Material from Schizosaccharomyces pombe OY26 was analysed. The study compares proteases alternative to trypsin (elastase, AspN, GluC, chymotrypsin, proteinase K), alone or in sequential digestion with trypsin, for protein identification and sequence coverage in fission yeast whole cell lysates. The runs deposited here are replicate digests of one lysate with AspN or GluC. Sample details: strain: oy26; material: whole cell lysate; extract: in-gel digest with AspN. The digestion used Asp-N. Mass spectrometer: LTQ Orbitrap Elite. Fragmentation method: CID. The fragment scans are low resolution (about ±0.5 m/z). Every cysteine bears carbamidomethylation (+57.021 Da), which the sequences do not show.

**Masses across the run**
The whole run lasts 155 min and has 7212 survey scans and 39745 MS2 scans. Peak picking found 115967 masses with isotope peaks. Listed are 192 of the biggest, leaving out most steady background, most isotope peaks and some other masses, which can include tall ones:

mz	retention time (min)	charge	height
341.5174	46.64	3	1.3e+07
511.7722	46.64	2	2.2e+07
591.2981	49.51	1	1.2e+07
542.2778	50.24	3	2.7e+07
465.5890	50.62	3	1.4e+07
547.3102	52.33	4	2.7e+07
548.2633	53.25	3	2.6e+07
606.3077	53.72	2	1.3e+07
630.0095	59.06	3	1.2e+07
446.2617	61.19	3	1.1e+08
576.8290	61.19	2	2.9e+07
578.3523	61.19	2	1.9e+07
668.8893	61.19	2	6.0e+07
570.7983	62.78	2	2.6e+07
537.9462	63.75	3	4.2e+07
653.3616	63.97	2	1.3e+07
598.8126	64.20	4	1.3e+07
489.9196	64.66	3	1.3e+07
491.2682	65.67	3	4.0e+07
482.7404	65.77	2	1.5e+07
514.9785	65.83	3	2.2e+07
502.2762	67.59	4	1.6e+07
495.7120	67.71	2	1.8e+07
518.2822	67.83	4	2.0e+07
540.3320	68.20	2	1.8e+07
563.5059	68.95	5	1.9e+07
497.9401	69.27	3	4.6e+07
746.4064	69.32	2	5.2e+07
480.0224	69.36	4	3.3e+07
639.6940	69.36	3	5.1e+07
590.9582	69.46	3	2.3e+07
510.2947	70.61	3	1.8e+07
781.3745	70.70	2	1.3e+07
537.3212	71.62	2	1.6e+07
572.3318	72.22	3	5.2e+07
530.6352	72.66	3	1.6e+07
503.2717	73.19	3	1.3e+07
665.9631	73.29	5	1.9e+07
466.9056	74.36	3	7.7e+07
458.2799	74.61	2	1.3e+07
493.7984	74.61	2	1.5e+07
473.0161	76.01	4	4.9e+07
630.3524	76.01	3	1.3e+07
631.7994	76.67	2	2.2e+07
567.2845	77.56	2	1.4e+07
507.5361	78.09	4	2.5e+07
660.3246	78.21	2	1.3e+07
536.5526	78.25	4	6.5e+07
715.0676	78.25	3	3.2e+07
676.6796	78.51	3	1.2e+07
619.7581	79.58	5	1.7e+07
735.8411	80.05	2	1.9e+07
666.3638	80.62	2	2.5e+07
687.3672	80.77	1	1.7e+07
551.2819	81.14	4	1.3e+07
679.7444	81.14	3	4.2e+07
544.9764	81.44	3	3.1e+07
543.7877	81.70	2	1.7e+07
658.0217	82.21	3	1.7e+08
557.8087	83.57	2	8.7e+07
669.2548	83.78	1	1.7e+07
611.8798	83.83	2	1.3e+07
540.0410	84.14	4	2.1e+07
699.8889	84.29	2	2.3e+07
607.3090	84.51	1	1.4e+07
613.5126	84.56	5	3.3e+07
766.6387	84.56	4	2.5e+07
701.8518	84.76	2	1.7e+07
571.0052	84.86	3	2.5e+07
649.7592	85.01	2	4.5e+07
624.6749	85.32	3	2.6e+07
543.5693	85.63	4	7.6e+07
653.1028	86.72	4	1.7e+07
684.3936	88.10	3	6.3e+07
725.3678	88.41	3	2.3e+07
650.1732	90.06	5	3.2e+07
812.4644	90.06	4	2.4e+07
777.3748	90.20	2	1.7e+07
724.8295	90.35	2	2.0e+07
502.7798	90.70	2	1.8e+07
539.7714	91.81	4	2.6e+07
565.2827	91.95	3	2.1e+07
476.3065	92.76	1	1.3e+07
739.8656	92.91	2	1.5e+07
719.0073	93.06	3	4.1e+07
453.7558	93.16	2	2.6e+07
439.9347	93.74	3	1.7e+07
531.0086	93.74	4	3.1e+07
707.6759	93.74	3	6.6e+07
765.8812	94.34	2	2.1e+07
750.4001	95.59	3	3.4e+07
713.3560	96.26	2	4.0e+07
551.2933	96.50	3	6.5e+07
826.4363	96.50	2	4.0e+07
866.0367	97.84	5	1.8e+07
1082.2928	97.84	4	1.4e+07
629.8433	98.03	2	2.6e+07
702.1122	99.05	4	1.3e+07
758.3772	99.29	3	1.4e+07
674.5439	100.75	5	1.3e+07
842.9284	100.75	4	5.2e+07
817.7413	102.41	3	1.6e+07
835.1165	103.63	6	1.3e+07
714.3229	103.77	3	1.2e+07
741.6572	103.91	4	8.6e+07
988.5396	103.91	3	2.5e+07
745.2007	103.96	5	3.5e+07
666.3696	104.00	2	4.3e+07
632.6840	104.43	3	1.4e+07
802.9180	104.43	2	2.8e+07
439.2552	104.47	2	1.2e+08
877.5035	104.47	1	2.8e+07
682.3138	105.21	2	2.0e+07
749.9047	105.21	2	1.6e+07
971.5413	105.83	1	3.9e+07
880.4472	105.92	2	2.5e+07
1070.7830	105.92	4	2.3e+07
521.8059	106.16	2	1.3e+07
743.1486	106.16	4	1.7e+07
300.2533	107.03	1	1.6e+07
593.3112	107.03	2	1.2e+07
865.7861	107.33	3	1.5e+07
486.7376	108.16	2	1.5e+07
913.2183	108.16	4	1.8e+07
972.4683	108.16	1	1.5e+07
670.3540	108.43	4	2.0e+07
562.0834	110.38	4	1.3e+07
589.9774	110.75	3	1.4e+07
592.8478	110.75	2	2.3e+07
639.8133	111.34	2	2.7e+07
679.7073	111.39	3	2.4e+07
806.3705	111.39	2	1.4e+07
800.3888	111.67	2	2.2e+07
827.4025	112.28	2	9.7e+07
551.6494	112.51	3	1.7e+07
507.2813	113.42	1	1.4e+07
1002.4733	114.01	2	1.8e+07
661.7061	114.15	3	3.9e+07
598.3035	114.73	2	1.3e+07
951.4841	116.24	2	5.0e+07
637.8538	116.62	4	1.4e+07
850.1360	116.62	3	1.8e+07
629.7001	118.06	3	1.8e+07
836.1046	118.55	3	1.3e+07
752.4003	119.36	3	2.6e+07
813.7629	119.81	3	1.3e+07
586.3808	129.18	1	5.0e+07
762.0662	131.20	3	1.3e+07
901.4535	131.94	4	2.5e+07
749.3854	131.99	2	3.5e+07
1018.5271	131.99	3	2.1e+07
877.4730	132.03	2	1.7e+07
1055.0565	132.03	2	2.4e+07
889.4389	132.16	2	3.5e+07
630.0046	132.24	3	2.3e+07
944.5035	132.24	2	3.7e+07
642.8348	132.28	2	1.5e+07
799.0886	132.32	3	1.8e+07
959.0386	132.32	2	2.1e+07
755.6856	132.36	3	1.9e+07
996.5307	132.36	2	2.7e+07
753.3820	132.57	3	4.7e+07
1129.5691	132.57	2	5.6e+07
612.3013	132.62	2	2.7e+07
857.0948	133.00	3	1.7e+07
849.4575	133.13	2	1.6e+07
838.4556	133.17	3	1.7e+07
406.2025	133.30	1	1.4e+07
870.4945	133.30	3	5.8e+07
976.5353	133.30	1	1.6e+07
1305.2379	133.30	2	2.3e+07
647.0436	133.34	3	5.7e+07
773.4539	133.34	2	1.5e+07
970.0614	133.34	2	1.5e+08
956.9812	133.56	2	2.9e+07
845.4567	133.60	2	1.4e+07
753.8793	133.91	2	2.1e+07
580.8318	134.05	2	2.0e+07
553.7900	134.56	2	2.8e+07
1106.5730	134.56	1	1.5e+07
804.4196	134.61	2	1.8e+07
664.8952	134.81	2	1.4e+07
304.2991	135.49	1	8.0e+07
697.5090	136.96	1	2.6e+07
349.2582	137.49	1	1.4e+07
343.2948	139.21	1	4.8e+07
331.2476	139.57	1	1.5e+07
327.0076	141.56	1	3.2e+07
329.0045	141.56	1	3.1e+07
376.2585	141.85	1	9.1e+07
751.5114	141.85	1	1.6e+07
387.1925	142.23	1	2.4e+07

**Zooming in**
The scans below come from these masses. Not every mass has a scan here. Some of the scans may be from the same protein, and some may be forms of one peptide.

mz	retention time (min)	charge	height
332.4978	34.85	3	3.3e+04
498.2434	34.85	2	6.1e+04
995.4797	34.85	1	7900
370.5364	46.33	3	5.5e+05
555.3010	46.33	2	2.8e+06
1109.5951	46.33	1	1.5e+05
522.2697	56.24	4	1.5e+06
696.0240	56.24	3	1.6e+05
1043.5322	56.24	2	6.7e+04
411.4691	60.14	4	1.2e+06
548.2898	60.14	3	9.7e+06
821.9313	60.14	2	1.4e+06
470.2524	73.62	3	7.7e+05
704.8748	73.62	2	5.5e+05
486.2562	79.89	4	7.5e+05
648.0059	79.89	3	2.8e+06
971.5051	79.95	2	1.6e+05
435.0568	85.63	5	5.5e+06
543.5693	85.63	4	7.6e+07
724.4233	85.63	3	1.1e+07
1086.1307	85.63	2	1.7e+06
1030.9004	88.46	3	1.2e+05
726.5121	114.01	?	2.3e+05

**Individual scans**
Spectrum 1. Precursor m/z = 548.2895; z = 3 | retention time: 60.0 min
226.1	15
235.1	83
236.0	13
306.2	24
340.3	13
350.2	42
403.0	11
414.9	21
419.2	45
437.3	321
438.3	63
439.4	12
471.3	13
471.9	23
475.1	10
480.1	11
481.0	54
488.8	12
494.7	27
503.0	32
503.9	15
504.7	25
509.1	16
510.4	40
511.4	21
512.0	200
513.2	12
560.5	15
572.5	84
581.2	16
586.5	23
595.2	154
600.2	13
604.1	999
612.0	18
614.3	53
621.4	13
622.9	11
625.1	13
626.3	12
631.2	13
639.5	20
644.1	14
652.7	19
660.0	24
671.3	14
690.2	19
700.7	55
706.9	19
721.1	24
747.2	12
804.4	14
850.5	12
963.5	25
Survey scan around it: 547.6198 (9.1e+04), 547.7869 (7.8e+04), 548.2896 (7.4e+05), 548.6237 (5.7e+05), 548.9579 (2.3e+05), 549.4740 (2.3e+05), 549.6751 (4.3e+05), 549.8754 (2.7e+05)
Fragment annotation: 437.3 = y4 | 639.5 = y6 +SD | 503.0 = b8(2+) | 604.1 = b10(2+) +SD | 721.1 = b12(2+) +PH | 419.2 = y4-H2O | 595.2 = b10-H2O(2+) or b10-NH3(2+) | 438.3 = y4 M+1
First choice: DKIRYQSLSDPHAL
Match probability: 99%
Could also be: none
Protein: Heat shock protein 90 homolog (swo1, P41887)

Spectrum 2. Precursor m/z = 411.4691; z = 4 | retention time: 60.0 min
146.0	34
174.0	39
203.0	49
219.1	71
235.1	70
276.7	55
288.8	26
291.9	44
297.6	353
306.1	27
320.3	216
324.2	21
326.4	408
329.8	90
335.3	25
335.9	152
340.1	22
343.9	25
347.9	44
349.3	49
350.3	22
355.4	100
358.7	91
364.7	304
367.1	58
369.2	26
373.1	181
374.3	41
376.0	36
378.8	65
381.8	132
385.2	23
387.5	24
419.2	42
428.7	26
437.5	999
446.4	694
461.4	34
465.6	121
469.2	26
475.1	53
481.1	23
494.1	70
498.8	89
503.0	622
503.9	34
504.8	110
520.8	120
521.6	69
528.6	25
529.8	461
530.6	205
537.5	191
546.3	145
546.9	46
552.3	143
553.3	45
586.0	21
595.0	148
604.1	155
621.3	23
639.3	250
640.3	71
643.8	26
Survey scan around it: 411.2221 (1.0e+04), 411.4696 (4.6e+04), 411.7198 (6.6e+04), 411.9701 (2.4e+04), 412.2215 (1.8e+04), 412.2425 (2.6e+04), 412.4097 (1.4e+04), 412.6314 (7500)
Same neutral mass as scan 1, in a different charge state and at about the same time. Shared peaks include that scan's b8(2+), b10(2+) and y6.
Fragment annotation: 552.3 = y5 | 639.3 = y6 +S | 320.3 = y6(2+) | 446.4 = b7(2+) | 503.0 = b8(2+) +L | 335.9 = b8(3+) | 546.3 = b9(2+) +S | 364.7 = b9(3+) | 604.1 = b10(2+) +D | 504.8 = b13(3+) +PHA | 537.5 = b9-H2O(2+) | 595.0 = b10-H2O(2+) | 437.5 = y4 or b7-H2O(2+) | 553.3 = y5 M+1 | 640.3 = y6 M+1
First choice: DKIRYQSLSDPHAL
Match probability: 99%
Could also be: none
Protein: Heat shock protein 90 homolog (swo1, P41887)

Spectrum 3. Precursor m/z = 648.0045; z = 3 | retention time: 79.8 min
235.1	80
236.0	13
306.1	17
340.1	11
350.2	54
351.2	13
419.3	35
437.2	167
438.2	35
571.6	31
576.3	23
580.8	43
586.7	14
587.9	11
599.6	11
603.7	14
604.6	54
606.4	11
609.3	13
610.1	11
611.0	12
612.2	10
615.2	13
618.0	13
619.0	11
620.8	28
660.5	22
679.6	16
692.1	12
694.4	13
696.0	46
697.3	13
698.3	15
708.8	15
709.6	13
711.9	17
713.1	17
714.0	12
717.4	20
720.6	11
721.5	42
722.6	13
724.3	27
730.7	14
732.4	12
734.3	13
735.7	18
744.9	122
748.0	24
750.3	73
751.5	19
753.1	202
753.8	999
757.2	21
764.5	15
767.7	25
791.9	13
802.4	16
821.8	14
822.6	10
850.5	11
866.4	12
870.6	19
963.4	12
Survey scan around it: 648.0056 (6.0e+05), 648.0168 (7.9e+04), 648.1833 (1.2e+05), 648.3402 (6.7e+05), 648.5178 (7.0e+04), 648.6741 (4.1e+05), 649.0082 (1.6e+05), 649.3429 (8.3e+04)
Fragment annotation: 437.2 = y4 | 696.0 = b12(2+) | 753.8 = b13(2+) +D | 419.3 = y4-H2O | 744.9 = b13-NH3(2+) or b13-H2O(2+) | 438.2 = y4 M+1
First choice: DALDKIRYQSLSDPHAL
Match probability: 90%
Could also be: none
Protein: Heat shock protein 90 homolog (swo1, P41887)

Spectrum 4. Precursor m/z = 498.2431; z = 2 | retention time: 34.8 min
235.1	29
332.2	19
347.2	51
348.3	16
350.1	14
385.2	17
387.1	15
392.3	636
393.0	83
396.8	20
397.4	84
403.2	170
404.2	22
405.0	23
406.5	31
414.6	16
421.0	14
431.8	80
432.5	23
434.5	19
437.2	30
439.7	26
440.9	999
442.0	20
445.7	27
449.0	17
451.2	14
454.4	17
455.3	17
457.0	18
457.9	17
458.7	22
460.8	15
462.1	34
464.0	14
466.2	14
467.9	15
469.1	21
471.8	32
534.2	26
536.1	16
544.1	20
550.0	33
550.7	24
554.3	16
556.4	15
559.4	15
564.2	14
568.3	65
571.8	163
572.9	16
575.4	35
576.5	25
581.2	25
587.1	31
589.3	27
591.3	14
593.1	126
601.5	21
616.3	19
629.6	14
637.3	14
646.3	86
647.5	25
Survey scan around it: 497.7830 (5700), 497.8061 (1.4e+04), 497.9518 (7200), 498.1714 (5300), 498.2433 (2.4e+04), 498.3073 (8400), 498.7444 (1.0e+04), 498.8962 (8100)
Fragment annotation: 347.2 = y3 +AEK | 646.3 = y6 +ALD | 392.3 = y7(2+) +H | 440.9 = y8(2+) +P | 534.2 = b5 | 431.8 = y8-H2O(2+) | 403.2 = b4-H2O | 404.2 = b4-H2O M+1 | 647.5 = y6 M+1
First choice: DPHALDAEK
Match probability: 99%
Could also be: none
Protein: Heat shock protein 90 homolog (swo1, P41887)

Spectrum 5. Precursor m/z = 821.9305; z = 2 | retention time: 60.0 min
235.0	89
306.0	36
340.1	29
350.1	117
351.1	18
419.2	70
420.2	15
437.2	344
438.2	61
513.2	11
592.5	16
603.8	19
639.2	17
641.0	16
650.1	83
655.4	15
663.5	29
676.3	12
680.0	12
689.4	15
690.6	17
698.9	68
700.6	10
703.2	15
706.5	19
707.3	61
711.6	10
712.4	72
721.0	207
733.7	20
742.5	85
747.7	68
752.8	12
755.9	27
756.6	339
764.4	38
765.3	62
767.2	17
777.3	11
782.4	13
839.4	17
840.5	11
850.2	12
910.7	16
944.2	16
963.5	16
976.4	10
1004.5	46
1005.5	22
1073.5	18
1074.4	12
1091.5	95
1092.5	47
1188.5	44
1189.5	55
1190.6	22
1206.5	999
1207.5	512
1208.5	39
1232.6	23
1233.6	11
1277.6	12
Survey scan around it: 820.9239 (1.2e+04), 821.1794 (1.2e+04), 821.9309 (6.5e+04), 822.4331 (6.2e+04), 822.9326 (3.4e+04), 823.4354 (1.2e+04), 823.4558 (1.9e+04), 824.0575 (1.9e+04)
Fragment annotation: 437.2 = y4 | 764.4 = y13(2+) | 1004.5 = b8 | 1091.5 = b9 +S | 1206.5 = b10 +D | 721.0 = b12(2+) +PH | 756.6 = b13(2+) +A | 419.2 = y4-H2O | 1188.5 = b10-H2O | 1189.5 = b10-NH3 | 420.2 = y4-H2O M+1 | 438.2 = y4 M+1 | 1005.5 = b8 M+1 | 1092.5 = b9 M+1 | 1190.6 = b10-NH3 M+1 | 1207.5 = b10 M+1
First choice: DKIRYQSLSDPHAL
Match probability: 99%
Could also be: none
Protein: Heat shock protein 90 homolog (swo1, P41887)

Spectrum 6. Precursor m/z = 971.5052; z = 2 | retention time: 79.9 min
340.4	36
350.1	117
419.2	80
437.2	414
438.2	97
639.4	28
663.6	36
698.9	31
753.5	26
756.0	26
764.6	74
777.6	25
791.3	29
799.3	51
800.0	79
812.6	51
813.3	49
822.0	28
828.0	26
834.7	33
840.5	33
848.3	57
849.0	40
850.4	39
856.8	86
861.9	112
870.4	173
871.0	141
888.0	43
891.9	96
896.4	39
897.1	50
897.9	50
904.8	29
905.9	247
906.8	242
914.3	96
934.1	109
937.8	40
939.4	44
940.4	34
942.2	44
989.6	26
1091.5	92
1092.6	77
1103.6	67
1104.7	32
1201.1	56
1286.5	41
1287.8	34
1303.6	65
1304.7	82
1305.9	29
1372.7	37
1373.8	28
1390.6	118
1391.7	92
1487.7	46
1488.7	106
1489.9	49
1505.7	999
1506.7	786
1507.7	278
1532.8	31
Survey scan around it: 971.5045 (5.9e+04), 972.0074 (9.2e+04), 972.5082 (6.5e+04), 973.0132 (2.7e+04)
Compared with scan 5, this peptide measures about 299.15 Da heavier. The peaks in common include scan 5's y4 and y13(2+). Moved by the same mass, divided by the ion's charge: that scan's b8 to 1303.6 (b11 here), b9 to 1390.6 (b12 here), b10 to 1505.7 (b13 here), b13(2+) to 905.9 (b16(2+) here).
Fragment annotation: 340.4 = y3 +HAL | 437.2 = y4 +P | 764.6 = y13(2+) | 822.0 = y14(2+) +D | 914.3 = y16(2+) +AL | 812.6 = b7 | 1103.6 = b9 +YQ | 1303.6 = b11 +SL | 1390.6 = b12 +S | 1505.7 = b13 +D | 905.9 = b16(2+) +PHA | 419.2 = y4-H2O | 1372.7 = b12-H2O | 1487.7 = b13-H2O | 1488.7 = b13-NH3 | 438.2 = y4 M+1 | 1104.7 = b9 M+1 | 1391.7 = b12 M+1 | 1506.7 = b13 M+1
First choice: DALDKIRYQSLSDPHAL
Match probability: 99%
Could also be: none
Protein: Heat shock protein 90 homolog (swo1, P41887)

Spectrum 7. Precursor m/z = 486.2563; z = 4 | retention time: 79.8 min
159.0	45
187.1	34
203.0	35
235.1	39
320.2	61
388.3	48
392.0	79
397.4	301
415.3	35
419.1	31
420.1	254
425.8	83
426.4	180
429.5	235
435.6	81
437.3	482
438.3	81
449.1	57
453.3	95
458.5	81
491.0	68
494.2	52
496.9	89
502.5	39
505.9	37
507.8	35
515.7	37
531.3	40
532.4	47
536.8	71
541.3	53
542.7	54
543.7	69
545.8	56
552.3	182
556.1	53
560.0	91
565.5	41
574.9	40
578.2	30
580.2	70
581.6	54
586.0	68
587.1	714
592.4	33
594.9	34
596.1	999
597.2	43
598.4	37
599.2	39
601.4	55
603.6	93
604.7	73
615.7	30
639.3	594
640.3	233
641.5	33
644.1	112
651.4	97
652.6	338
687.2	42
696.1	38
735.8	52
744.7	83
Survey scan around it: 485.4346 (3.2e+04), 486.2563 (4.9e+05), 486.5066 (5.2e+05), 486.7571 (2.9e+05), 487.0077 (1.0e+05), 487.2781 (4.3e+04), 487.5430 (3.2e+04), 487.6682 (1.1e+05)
Relative to scan 2, this peptide measures about 299.15 Da heavier. Shared peaks include that scan's y5 and y6. Moved by the same mass, divided by the ion's charge: that scan's b7(2+) to 596.1 (b10(2+) here), b8(2+) to 652.6 (b11(2+) here), b8(3+) to 435.6 (b11(3+) here).
Fragment annotation: 437.3 = y4 | 552.3 = y5 +D | 639.3 = y6 +S | 420.1 = y8(2+) +SL | 187.1 = b2 +DA | 415.3 = b4 +LD | 596.1 = b10(2+) | 652.6 = b11(2+) +L | 435.6 = b11(3+) | 587.1 = b10-H2O(2+) | 744.7 = b13-H2O(2+) | 438.3 = y4 M+1 | 640.3 = y6 M+1
First choice: DALDKIRYQSLSDPHAL
Match probability: 99%
Could also be: none
Protein: Heat shock protein 90 homolog (swo1, P41887)

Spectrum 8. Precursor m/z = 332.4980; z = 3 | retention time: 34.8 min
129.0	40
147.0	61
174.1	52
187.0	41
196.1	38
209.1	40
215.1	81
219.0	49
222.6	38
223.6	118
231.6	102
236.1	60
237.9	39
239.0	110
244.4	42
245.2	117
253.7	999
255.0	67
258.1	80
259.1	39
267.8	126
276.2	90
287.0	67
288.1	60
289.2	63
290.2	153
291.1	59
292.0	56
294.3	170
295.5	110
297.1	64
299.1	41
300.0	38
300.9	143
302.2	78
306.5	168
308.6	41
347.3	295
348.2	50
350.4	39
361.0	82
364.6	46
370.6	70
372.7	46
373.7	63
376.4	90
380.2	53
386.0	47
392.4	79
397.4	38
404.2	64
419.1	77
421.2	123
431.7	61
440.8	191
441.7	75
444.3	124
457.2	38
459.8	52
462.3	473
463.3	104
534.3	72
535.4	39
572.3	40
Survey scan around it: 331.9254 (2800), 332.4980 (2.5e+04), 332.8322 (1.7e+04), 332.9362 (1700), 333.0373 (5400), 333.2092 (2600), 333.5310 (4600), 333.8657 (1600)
The same neutral mass as scan 4, in a different charge state and at about the same time. Recurring here: that scan's b5, y3 and y8(2+).
Fragment annotation: 276.2 = y2 +EK | 347.3 = y3 +A | 462.3 = y4 +D | 231.6 = y4(2+) | 440.8 = y8(2+) | 421.2 = b4 | 534.3 = b5 +L | 267.8 = b5(2+) | 361.0 = b7(2+) +DA | 258.1 = y2-H2O | 463.3 = y4 M+1
First choice: DPHALDAEK
Match probability: 99%
Could also be: none
Protein: Heat shock protein 90 homolog (swo1, P41887)

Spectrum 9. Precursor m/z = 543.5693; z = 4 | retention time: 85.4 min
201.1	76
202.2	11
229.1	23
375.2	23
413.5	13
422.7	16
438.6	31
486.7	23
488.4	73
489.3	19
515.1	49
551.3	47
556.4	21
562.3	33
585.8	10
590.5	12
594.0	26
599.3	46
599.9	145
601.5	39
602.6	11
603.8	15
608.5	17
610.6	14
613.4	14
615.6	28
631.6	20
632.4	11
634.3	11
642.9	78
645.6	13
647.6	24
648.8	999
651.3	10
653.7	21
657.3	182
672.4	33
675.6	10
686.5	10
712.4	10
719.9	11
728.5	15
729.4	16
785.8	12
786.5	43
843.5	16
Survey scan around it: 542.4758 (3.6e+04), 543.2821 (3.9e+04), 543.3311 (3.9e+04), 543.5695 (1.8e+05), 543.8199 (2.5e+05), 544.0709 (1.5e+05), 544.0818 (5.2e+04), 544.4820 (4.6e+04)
Fragment annotation: 375.2 = y3 +SIR | 488.4 = y4 +L | 601.5 = y5 +I | 657.3 = y11(2+) | 648.8 = y16(3+) | 229.1 = b2 +DL | 201.1 = a2 | 602.6 = y5 M+1
First choice: DLFIRITPDKENKILSIR
Match probability: 99%
Could also be: none
Protein: Heat shock protein 90 homolog (swo1, P41887)

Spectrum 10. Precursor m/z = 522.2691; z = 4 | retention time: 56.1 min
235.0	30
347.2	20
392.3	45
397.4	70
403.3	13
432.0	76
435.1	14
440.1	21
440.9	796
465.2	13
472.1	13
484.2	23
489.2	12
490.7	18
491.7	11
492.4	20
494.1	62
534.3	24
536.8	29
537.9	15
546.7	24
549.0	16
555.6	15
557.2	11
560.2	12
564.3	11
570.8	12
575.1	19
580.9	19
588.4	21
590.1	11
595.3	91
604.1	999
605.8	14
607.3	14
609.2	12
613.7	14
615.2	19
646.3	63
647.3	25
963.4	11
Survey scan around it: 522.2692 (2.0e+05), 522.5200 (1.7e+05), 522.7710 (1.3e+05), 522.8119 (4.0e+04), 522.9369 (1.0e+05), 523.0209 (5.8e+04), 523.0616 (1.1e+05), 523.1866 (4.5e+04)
Compared with scan 4, the neutral mass is about 1090.58 Da heavier. Recurring here: scan 4's y6, y7(2+) and y8(2+).
Fragment annotation: 646.3 = y6 | 392.3 = y7(2+) +H | 440.9 = y8(2+) +P | 604.1 = b10(2+) | 595.3 = b10-NH3(2+) or b10-H2O(2+) | 647.3 = y6 M+1
First choice: DKIRYQSLSDPHALDAEK
Match probability: 90%
Could also be: none
Protein: Heat shock protein 90 homolog (swo1, P41887)

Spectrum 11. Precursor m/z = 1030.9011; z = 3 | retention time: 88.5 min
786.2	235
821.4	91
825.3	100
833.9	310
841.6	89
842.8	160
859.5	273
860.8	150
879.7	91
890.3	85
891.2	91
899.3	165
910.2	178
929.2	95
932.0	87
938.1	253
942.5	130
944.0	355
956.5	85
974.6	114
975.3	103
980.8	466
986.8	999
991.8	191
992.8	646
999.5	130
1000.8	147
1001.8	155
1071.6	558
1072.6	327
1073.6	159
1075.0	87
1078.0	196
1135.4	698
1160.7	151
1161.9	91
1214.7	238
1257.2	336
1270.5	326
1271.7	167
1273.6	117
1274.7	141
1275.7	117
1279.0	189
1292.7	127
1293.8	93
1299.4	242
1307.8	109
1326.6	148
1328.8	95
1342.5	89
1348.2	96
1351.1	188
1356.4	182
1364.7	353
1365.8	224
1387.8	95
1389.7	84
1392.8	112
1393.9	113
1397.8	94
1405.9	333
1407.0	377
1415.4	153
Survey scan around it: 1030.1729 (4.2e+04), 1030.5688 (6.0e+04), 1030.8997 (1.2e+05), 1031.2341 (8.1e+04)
Fragment annotation: 821.4 = y8 | 1292.7 = y12 | 1405.9 = y13 +L | 859.5 = b7 | 956.5 = b8 +P | 1071.6 = b9 +D | 1328.8 = b11 +KE | 786.2 = b13(2+) +NK | 842.8 = b14(2+) +I | 942.5 = b16(2+) +LS | 999.5 = b17(2+) +I | 1270.5 = b22(2+) | 1364.7 = b24(2+) +GM | 1274.7 = y12-H2O | 1072.6 = b9 M+1 | 1275.7 = y12-H2O M+1 | 1293.8 = y12 M+1
First choice: DLFIRITPDKENKILSIRDTGIGMTKN as its M+2 isotope
Match probability: 85%
Could also be: none
Protein: Heat shock protein 90 homolog (swo1, P41887)

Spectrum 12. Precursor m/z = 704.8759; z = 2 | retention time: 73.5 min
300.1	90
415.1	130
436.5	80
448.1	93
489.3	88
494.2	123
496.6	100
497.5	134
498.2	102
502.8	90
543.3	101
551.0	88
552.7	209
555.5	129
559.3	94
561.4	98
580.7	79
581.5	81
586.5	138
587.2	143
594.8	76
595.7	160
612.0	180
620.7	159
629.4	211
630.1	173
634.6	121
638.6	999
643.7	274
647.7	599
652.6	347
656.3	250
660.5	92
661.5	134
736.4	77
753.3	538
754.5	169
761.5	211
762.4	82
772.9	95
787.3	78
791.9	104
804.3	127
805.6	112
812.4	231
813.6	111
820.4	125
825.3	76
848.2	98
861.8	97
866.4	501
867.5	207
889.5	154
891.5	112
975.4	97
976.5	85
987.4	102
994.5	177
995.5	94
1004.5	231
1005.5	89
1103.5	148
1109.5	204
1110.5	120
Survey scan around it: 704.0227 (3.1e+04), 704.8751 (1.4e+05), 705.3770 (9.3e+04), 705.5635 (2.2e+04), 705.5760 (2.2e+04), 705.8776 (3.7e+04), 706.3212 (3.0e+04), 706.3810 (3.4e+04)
Against scan 6, the neutral mass is about 533.26 Da lighter. The peaks in common include that scan's b7 and b9. Shifted by that mass, divided by the ion's charge: that scan's y16(2+) to 647.7 (y11(2+) here).
Fragment annotation: 753.3 = y6 | 866.4 = y7 +I | 994.5 = y8 +K | 1109.5 = y9 +D | 612.0 = y10(2+) +L | 647.7 = y11(2+) +A | 300.1 = b3 +DAL | 415.1 = b4 +D | 656.3 = b6 +KI | 812.4 = b7 +R | 975.4 = b8 +Y | 1103.5 = b9 +Q | 652.6 = b11(2+) +SL | 736.4 = y6-NH3 | 638.6 = y11-H2O(2+) | 754.5 = y6 M+1 | 813.6 = b7 M+1 | 867.5 = y7 M+1 | 995.5 = y8 M+1 | 1110.5 = y9 M+1
First choice: DALDKIRYQSLS
Match probability: 99%
Could also be: none
Protein: Heat shock protein 90 homolog (swo1, P41887)

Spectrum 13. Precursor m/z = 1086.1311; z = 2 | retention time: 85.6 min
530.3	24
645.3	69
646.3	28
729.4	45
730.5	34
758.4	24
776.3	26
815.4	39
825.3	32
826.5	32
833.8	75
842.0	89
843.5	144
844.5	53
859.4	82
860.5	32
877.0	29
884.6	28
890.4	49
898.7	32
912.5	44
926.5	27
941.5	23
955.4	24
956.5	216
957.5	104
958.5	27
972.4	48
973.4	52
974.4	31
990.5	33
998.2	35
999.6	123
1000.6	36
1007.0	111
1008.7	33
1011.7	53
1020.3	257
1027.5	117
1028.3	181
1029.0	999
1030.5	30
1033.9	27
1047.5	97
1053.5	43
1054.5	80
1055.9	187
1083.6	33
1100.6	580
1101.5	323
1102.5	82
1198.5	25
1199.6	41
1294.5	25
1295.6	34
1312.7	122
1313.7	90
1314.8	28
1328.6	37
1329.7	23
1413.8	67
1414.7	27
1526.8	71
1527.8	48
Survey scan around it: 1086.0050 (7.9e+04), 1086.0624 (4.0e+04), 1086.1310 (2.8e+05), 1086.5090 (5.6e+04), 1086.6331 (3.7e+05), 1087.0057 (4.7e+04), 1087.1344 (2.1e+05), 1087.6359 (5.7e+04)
Fragment annotation: 729.4 = y6 | 843.5 = y7 +N | 1100.6 = y9 +KE | 1312.7 = y11 +PD | 1413.8 = y12 +T | 1526.8 = y13 +I | 842.0 = y14(2+) +R | 1029.0 = y17(2+) +LFI | 645.3 = b5 | 758.4 = b6 +I | 859.4 = b7 +T | 956.5 = b8 +P | 1199.6 = b10 +DK | 1328.6 = b11 +E | 826.5 = y7-NH3 | 1083.6 = y9-NH3 | 1198.5 = y10-NH3 | 1295.6 = y11-NH3 | 1053.5 = b9-H2O | 1054.5 = b9-NH3 | 646.3 = b5 M+1 | 844.5 = y7 M+1 | 860.5 = b7 M+1 | 957.5 = b8 M+1 | 1101.5 = y9 M+1 | 1313.7 = y11 M+1 | 1329.7 = b11 M+1 | 1527.8 = y13 M+1
First choice: DLFIRITPDKENKILSIR
Match probability: 99%
Could also be: none
Protein: Heat shock protein 90 homolog (swo1, P41887)

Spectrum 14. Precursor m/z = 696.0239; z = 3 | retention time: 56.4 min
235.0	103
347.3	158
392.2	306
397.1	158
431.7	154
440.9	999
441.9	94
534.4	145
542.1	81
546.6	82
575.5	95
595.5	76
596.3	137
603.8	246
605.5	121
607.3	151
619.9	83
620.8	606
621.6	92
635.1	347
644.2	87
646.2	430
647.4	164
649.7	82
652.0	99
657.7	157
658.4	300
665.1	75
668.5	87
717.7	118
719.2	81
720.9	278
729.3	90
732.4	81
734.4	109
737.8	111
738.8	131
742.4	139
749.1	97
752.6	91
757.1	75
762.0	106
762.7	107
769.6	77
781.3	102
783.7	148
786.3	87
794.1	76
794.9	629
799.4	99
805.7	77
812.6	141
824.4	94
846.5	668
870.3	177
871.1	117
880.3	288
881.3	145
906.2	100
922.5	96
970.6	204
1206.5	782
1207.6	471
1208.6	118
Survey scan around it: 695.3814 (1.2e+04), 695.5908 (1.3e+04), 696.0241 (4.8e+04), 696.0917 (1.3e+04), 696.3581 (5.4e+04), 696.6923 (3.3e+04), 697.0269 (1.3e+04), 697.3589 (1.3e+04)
Same neutral mass as scan 10, at another charge and at about the same time. The peaks in common include scan 10's b10(2+), y6, y7(2+) and y8(2+).
Fragment annotation: 347.3 = y3 +AEK | 646.2 = y6 +ALD | 392.2 = y7(2+) +H | 880.3 = y8 +P | 440.9 = y8(2+) | 546.6 = b9(2+) | 1206.5 = b10 +D | 603.8 = b10(2+) | 720.9 = b12(2+) +PH | 870.3 = b15(2+) +ALD | 906.2 = b16(2+) +A | 970.6 = b17(2+) +E | 658.4 = b5-H2O | 786.3 = b6-H2O | 647.4 = y6 M+1 | 881.3 = y8 M+1 | 1207.6 = b10 M+1
First choice: DKIRYQSLSDPHALDAEK
Match probability: 99%
Could also be: none
Protein: Heat shock protein 90 homolog (swo1, P41887)

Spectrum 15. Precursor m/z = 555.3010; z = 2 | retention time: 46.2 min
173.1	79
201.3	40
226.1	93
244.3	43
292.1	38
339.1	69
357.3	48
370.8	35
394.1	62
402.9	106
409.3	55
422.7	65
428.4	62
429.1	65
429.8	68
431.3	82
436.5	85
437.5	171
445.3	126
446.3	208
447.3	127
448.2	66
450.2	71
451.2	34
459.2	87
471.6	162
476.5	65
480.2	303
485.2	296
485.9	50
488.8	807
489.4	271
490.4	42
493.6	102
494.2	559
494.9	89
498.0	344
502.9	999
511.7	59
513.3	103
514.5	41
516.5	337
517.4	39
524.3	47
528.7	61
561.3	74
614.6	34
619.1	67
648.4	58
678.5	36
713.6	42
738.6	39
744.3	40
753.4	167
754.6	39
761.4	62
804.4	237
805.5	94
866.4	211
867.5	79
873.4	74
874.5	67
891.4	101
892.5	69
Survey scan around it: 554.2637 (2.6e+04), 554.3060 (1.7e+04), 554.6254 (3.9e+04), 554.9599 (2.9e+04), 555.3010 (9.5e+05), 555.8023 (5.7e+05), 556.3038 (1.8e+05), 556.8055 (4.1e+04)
Relative to scan 12, the neutral mass is about 299.15 Da lighter. Recurring here: that scan's y6 and y7. Shifted by that mass, divided by the ion's charge: scan 12's b6 to 357.3 (b3 here), b7 to 513.3 (b4 here), b9 to 804.4 (b6 here), b11(2+) to 502.9 (b8(2+) here), y11(2+) to 498.0 (y8(2+) here).
Fragment annotation: 753.4 = y6 | 866.4 = y7 +I | 498.0 = y8(2+) +K | 357.3 = b3 +DKI | 513.3 = b4 +R | 804.4 = b6 +YQ | 402.9 = b6(2+) | 891.4 = b7 +S | 446.3 = b7(2+) | 502.9 = b8(2+) +L | 488.8 = y8-H2O(2+) | 226.1 = b2-H2O | 339.1 = b3-H2O | 873.4 = b7-H2O | 514.5 = b4 M+1 | 805.5 = b6 M+1 | 867.5 = y7 M+1 | 892.5 = b7 M+1
First choice: DKIRYQSLS
Match probability: 99%
Could also be: none
Protein: Heat shock protein 90 homolog (swo1, P41887)

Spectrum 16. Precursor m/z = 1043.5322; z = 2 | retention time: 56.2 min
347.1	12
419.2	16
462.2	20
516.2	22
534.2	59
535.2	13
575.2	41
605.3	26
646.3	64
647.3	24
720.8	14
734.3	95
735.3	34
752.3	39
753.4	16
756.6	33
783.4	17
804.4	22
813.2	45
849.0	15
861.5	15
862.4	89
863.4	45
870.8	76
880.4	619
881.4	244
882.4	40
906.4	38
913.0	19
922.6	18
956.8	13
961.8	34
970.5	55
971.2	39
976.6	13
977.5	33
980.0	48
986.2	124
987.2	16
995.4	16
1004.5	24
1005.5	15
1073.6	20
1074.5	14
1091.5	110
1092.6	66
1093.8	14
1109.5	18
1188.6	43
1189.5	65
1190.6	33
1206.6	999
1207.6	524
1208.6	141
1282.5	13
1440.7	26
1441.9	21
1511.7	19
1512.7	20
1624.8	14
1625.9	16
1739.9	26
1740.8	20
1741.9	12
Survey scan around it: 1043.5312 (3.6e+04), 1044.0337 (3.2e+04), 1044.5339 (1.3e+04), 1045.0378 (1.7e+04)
The same neutral mass as scan 14, at another charge and at about the same time. Shared peaks include that scan's b10, b17(2+), y6 and y8.
Fragment annotation: 462.2 = y4 | 575.2 = y5 +L | 646.3 = y6 +A | 880.4 = y8 +PH | 986.2 = y17(2+) | 804.4 = b6 | 1004.5 = b8 +SL | 1091.5 = b9 +S | 1206.6 = b10 +D | 1440.7 = b12 +PH | 1511.7 = b13 +A | 1624.8 = b14 +L | 1739.9 = b15 +D | 970.5 = b17(2+) +AE | 862.4 = y8-H2O | 977.5 = y9-H2O | 1073.6 = b9-H2O | 1188.6 = b10-H2O | 1189.5 = b10-NH3 | 647.3 = y6 M+1 | 881.4 = y8 M+1 | 1005.5 = b8 M+1 | 1092.6 = b9 M+1 | 1190.6 = b10-NH3 M+1 | 1207.6 = b10 M+1 | 1512.7 = b13 M+1 | 1625.9 = b14 M+1 | 1740.8 = b15 M+1
First choice: DKIRYQSLSDPHALDAEK
Match probability: 99%
Could also be: none
Protein: Heat shock protein 90 homolog (swo1, P41887)

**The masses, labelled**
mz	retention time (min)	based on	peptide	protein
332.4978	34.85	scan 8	DPHALDAEK	swo1
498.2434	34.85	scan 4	DPHALDAEK	swo1
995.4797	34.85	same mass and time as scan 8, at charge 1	DPHALDAEK	swo1
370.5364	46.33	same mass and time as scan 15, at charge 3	DKIRYQSLS	swo1
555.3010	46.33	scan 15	DKIRYQSLS	swo1
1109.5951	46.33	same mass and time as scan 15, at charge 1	DKIRYQSLS	swo1
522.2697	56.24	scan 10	DKIRYQSLSDPHALDAEK	swo1
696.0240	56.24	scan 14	DKIRYQSLSDPHALDAEK	swo1
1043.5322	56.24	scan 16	DKIRYQSLSDPHALDAEK	swo1
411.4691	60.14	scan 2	DKIRYQSLSDPHAL	swo1
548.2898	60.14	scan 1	DKIRYQSLSDPHAL	swo1
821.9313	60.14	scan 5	DKIRYQSLSDPHAL	swo1
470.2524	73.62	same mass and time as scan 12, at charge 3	DALDKIRYQSLS	swo1
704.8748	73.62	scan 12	DALDKIRYQSLS	swo1
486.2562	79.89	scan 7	DALDKIRYQSLSDPHAL	swo1
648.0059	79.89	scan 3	DALDKIRYQSLSDPHAL	swo1
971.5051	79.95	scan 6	DALDKIRYQSLSDPHAL	swo1
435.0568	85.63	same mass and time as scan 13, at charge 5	DLFIRITPDKENKILSIR	swo1
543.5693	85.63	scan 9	DLFIRITPDKENKILSIR	swo1
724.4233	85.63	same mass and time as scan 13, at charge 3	DLFIRITPDKENKILSIR	swo1
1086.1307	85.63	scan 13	DLFIRITPDKENKILSIR	swo1
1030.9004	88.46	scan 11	DLFIRITPDKENKILSIRDTGIGMTKN as its M+2 isotope	swo1
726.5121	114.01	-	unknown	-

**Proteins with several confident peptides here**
- Scans 1, 2, 3, 4, 5, 6, 7, 8, 9, 10, 11, 12, 13, 14, 15 and 16: 8 peptides of Heat shock protein 90 homolog (swo1, P41887). These scans cover residues 41-88 of its 704 residues.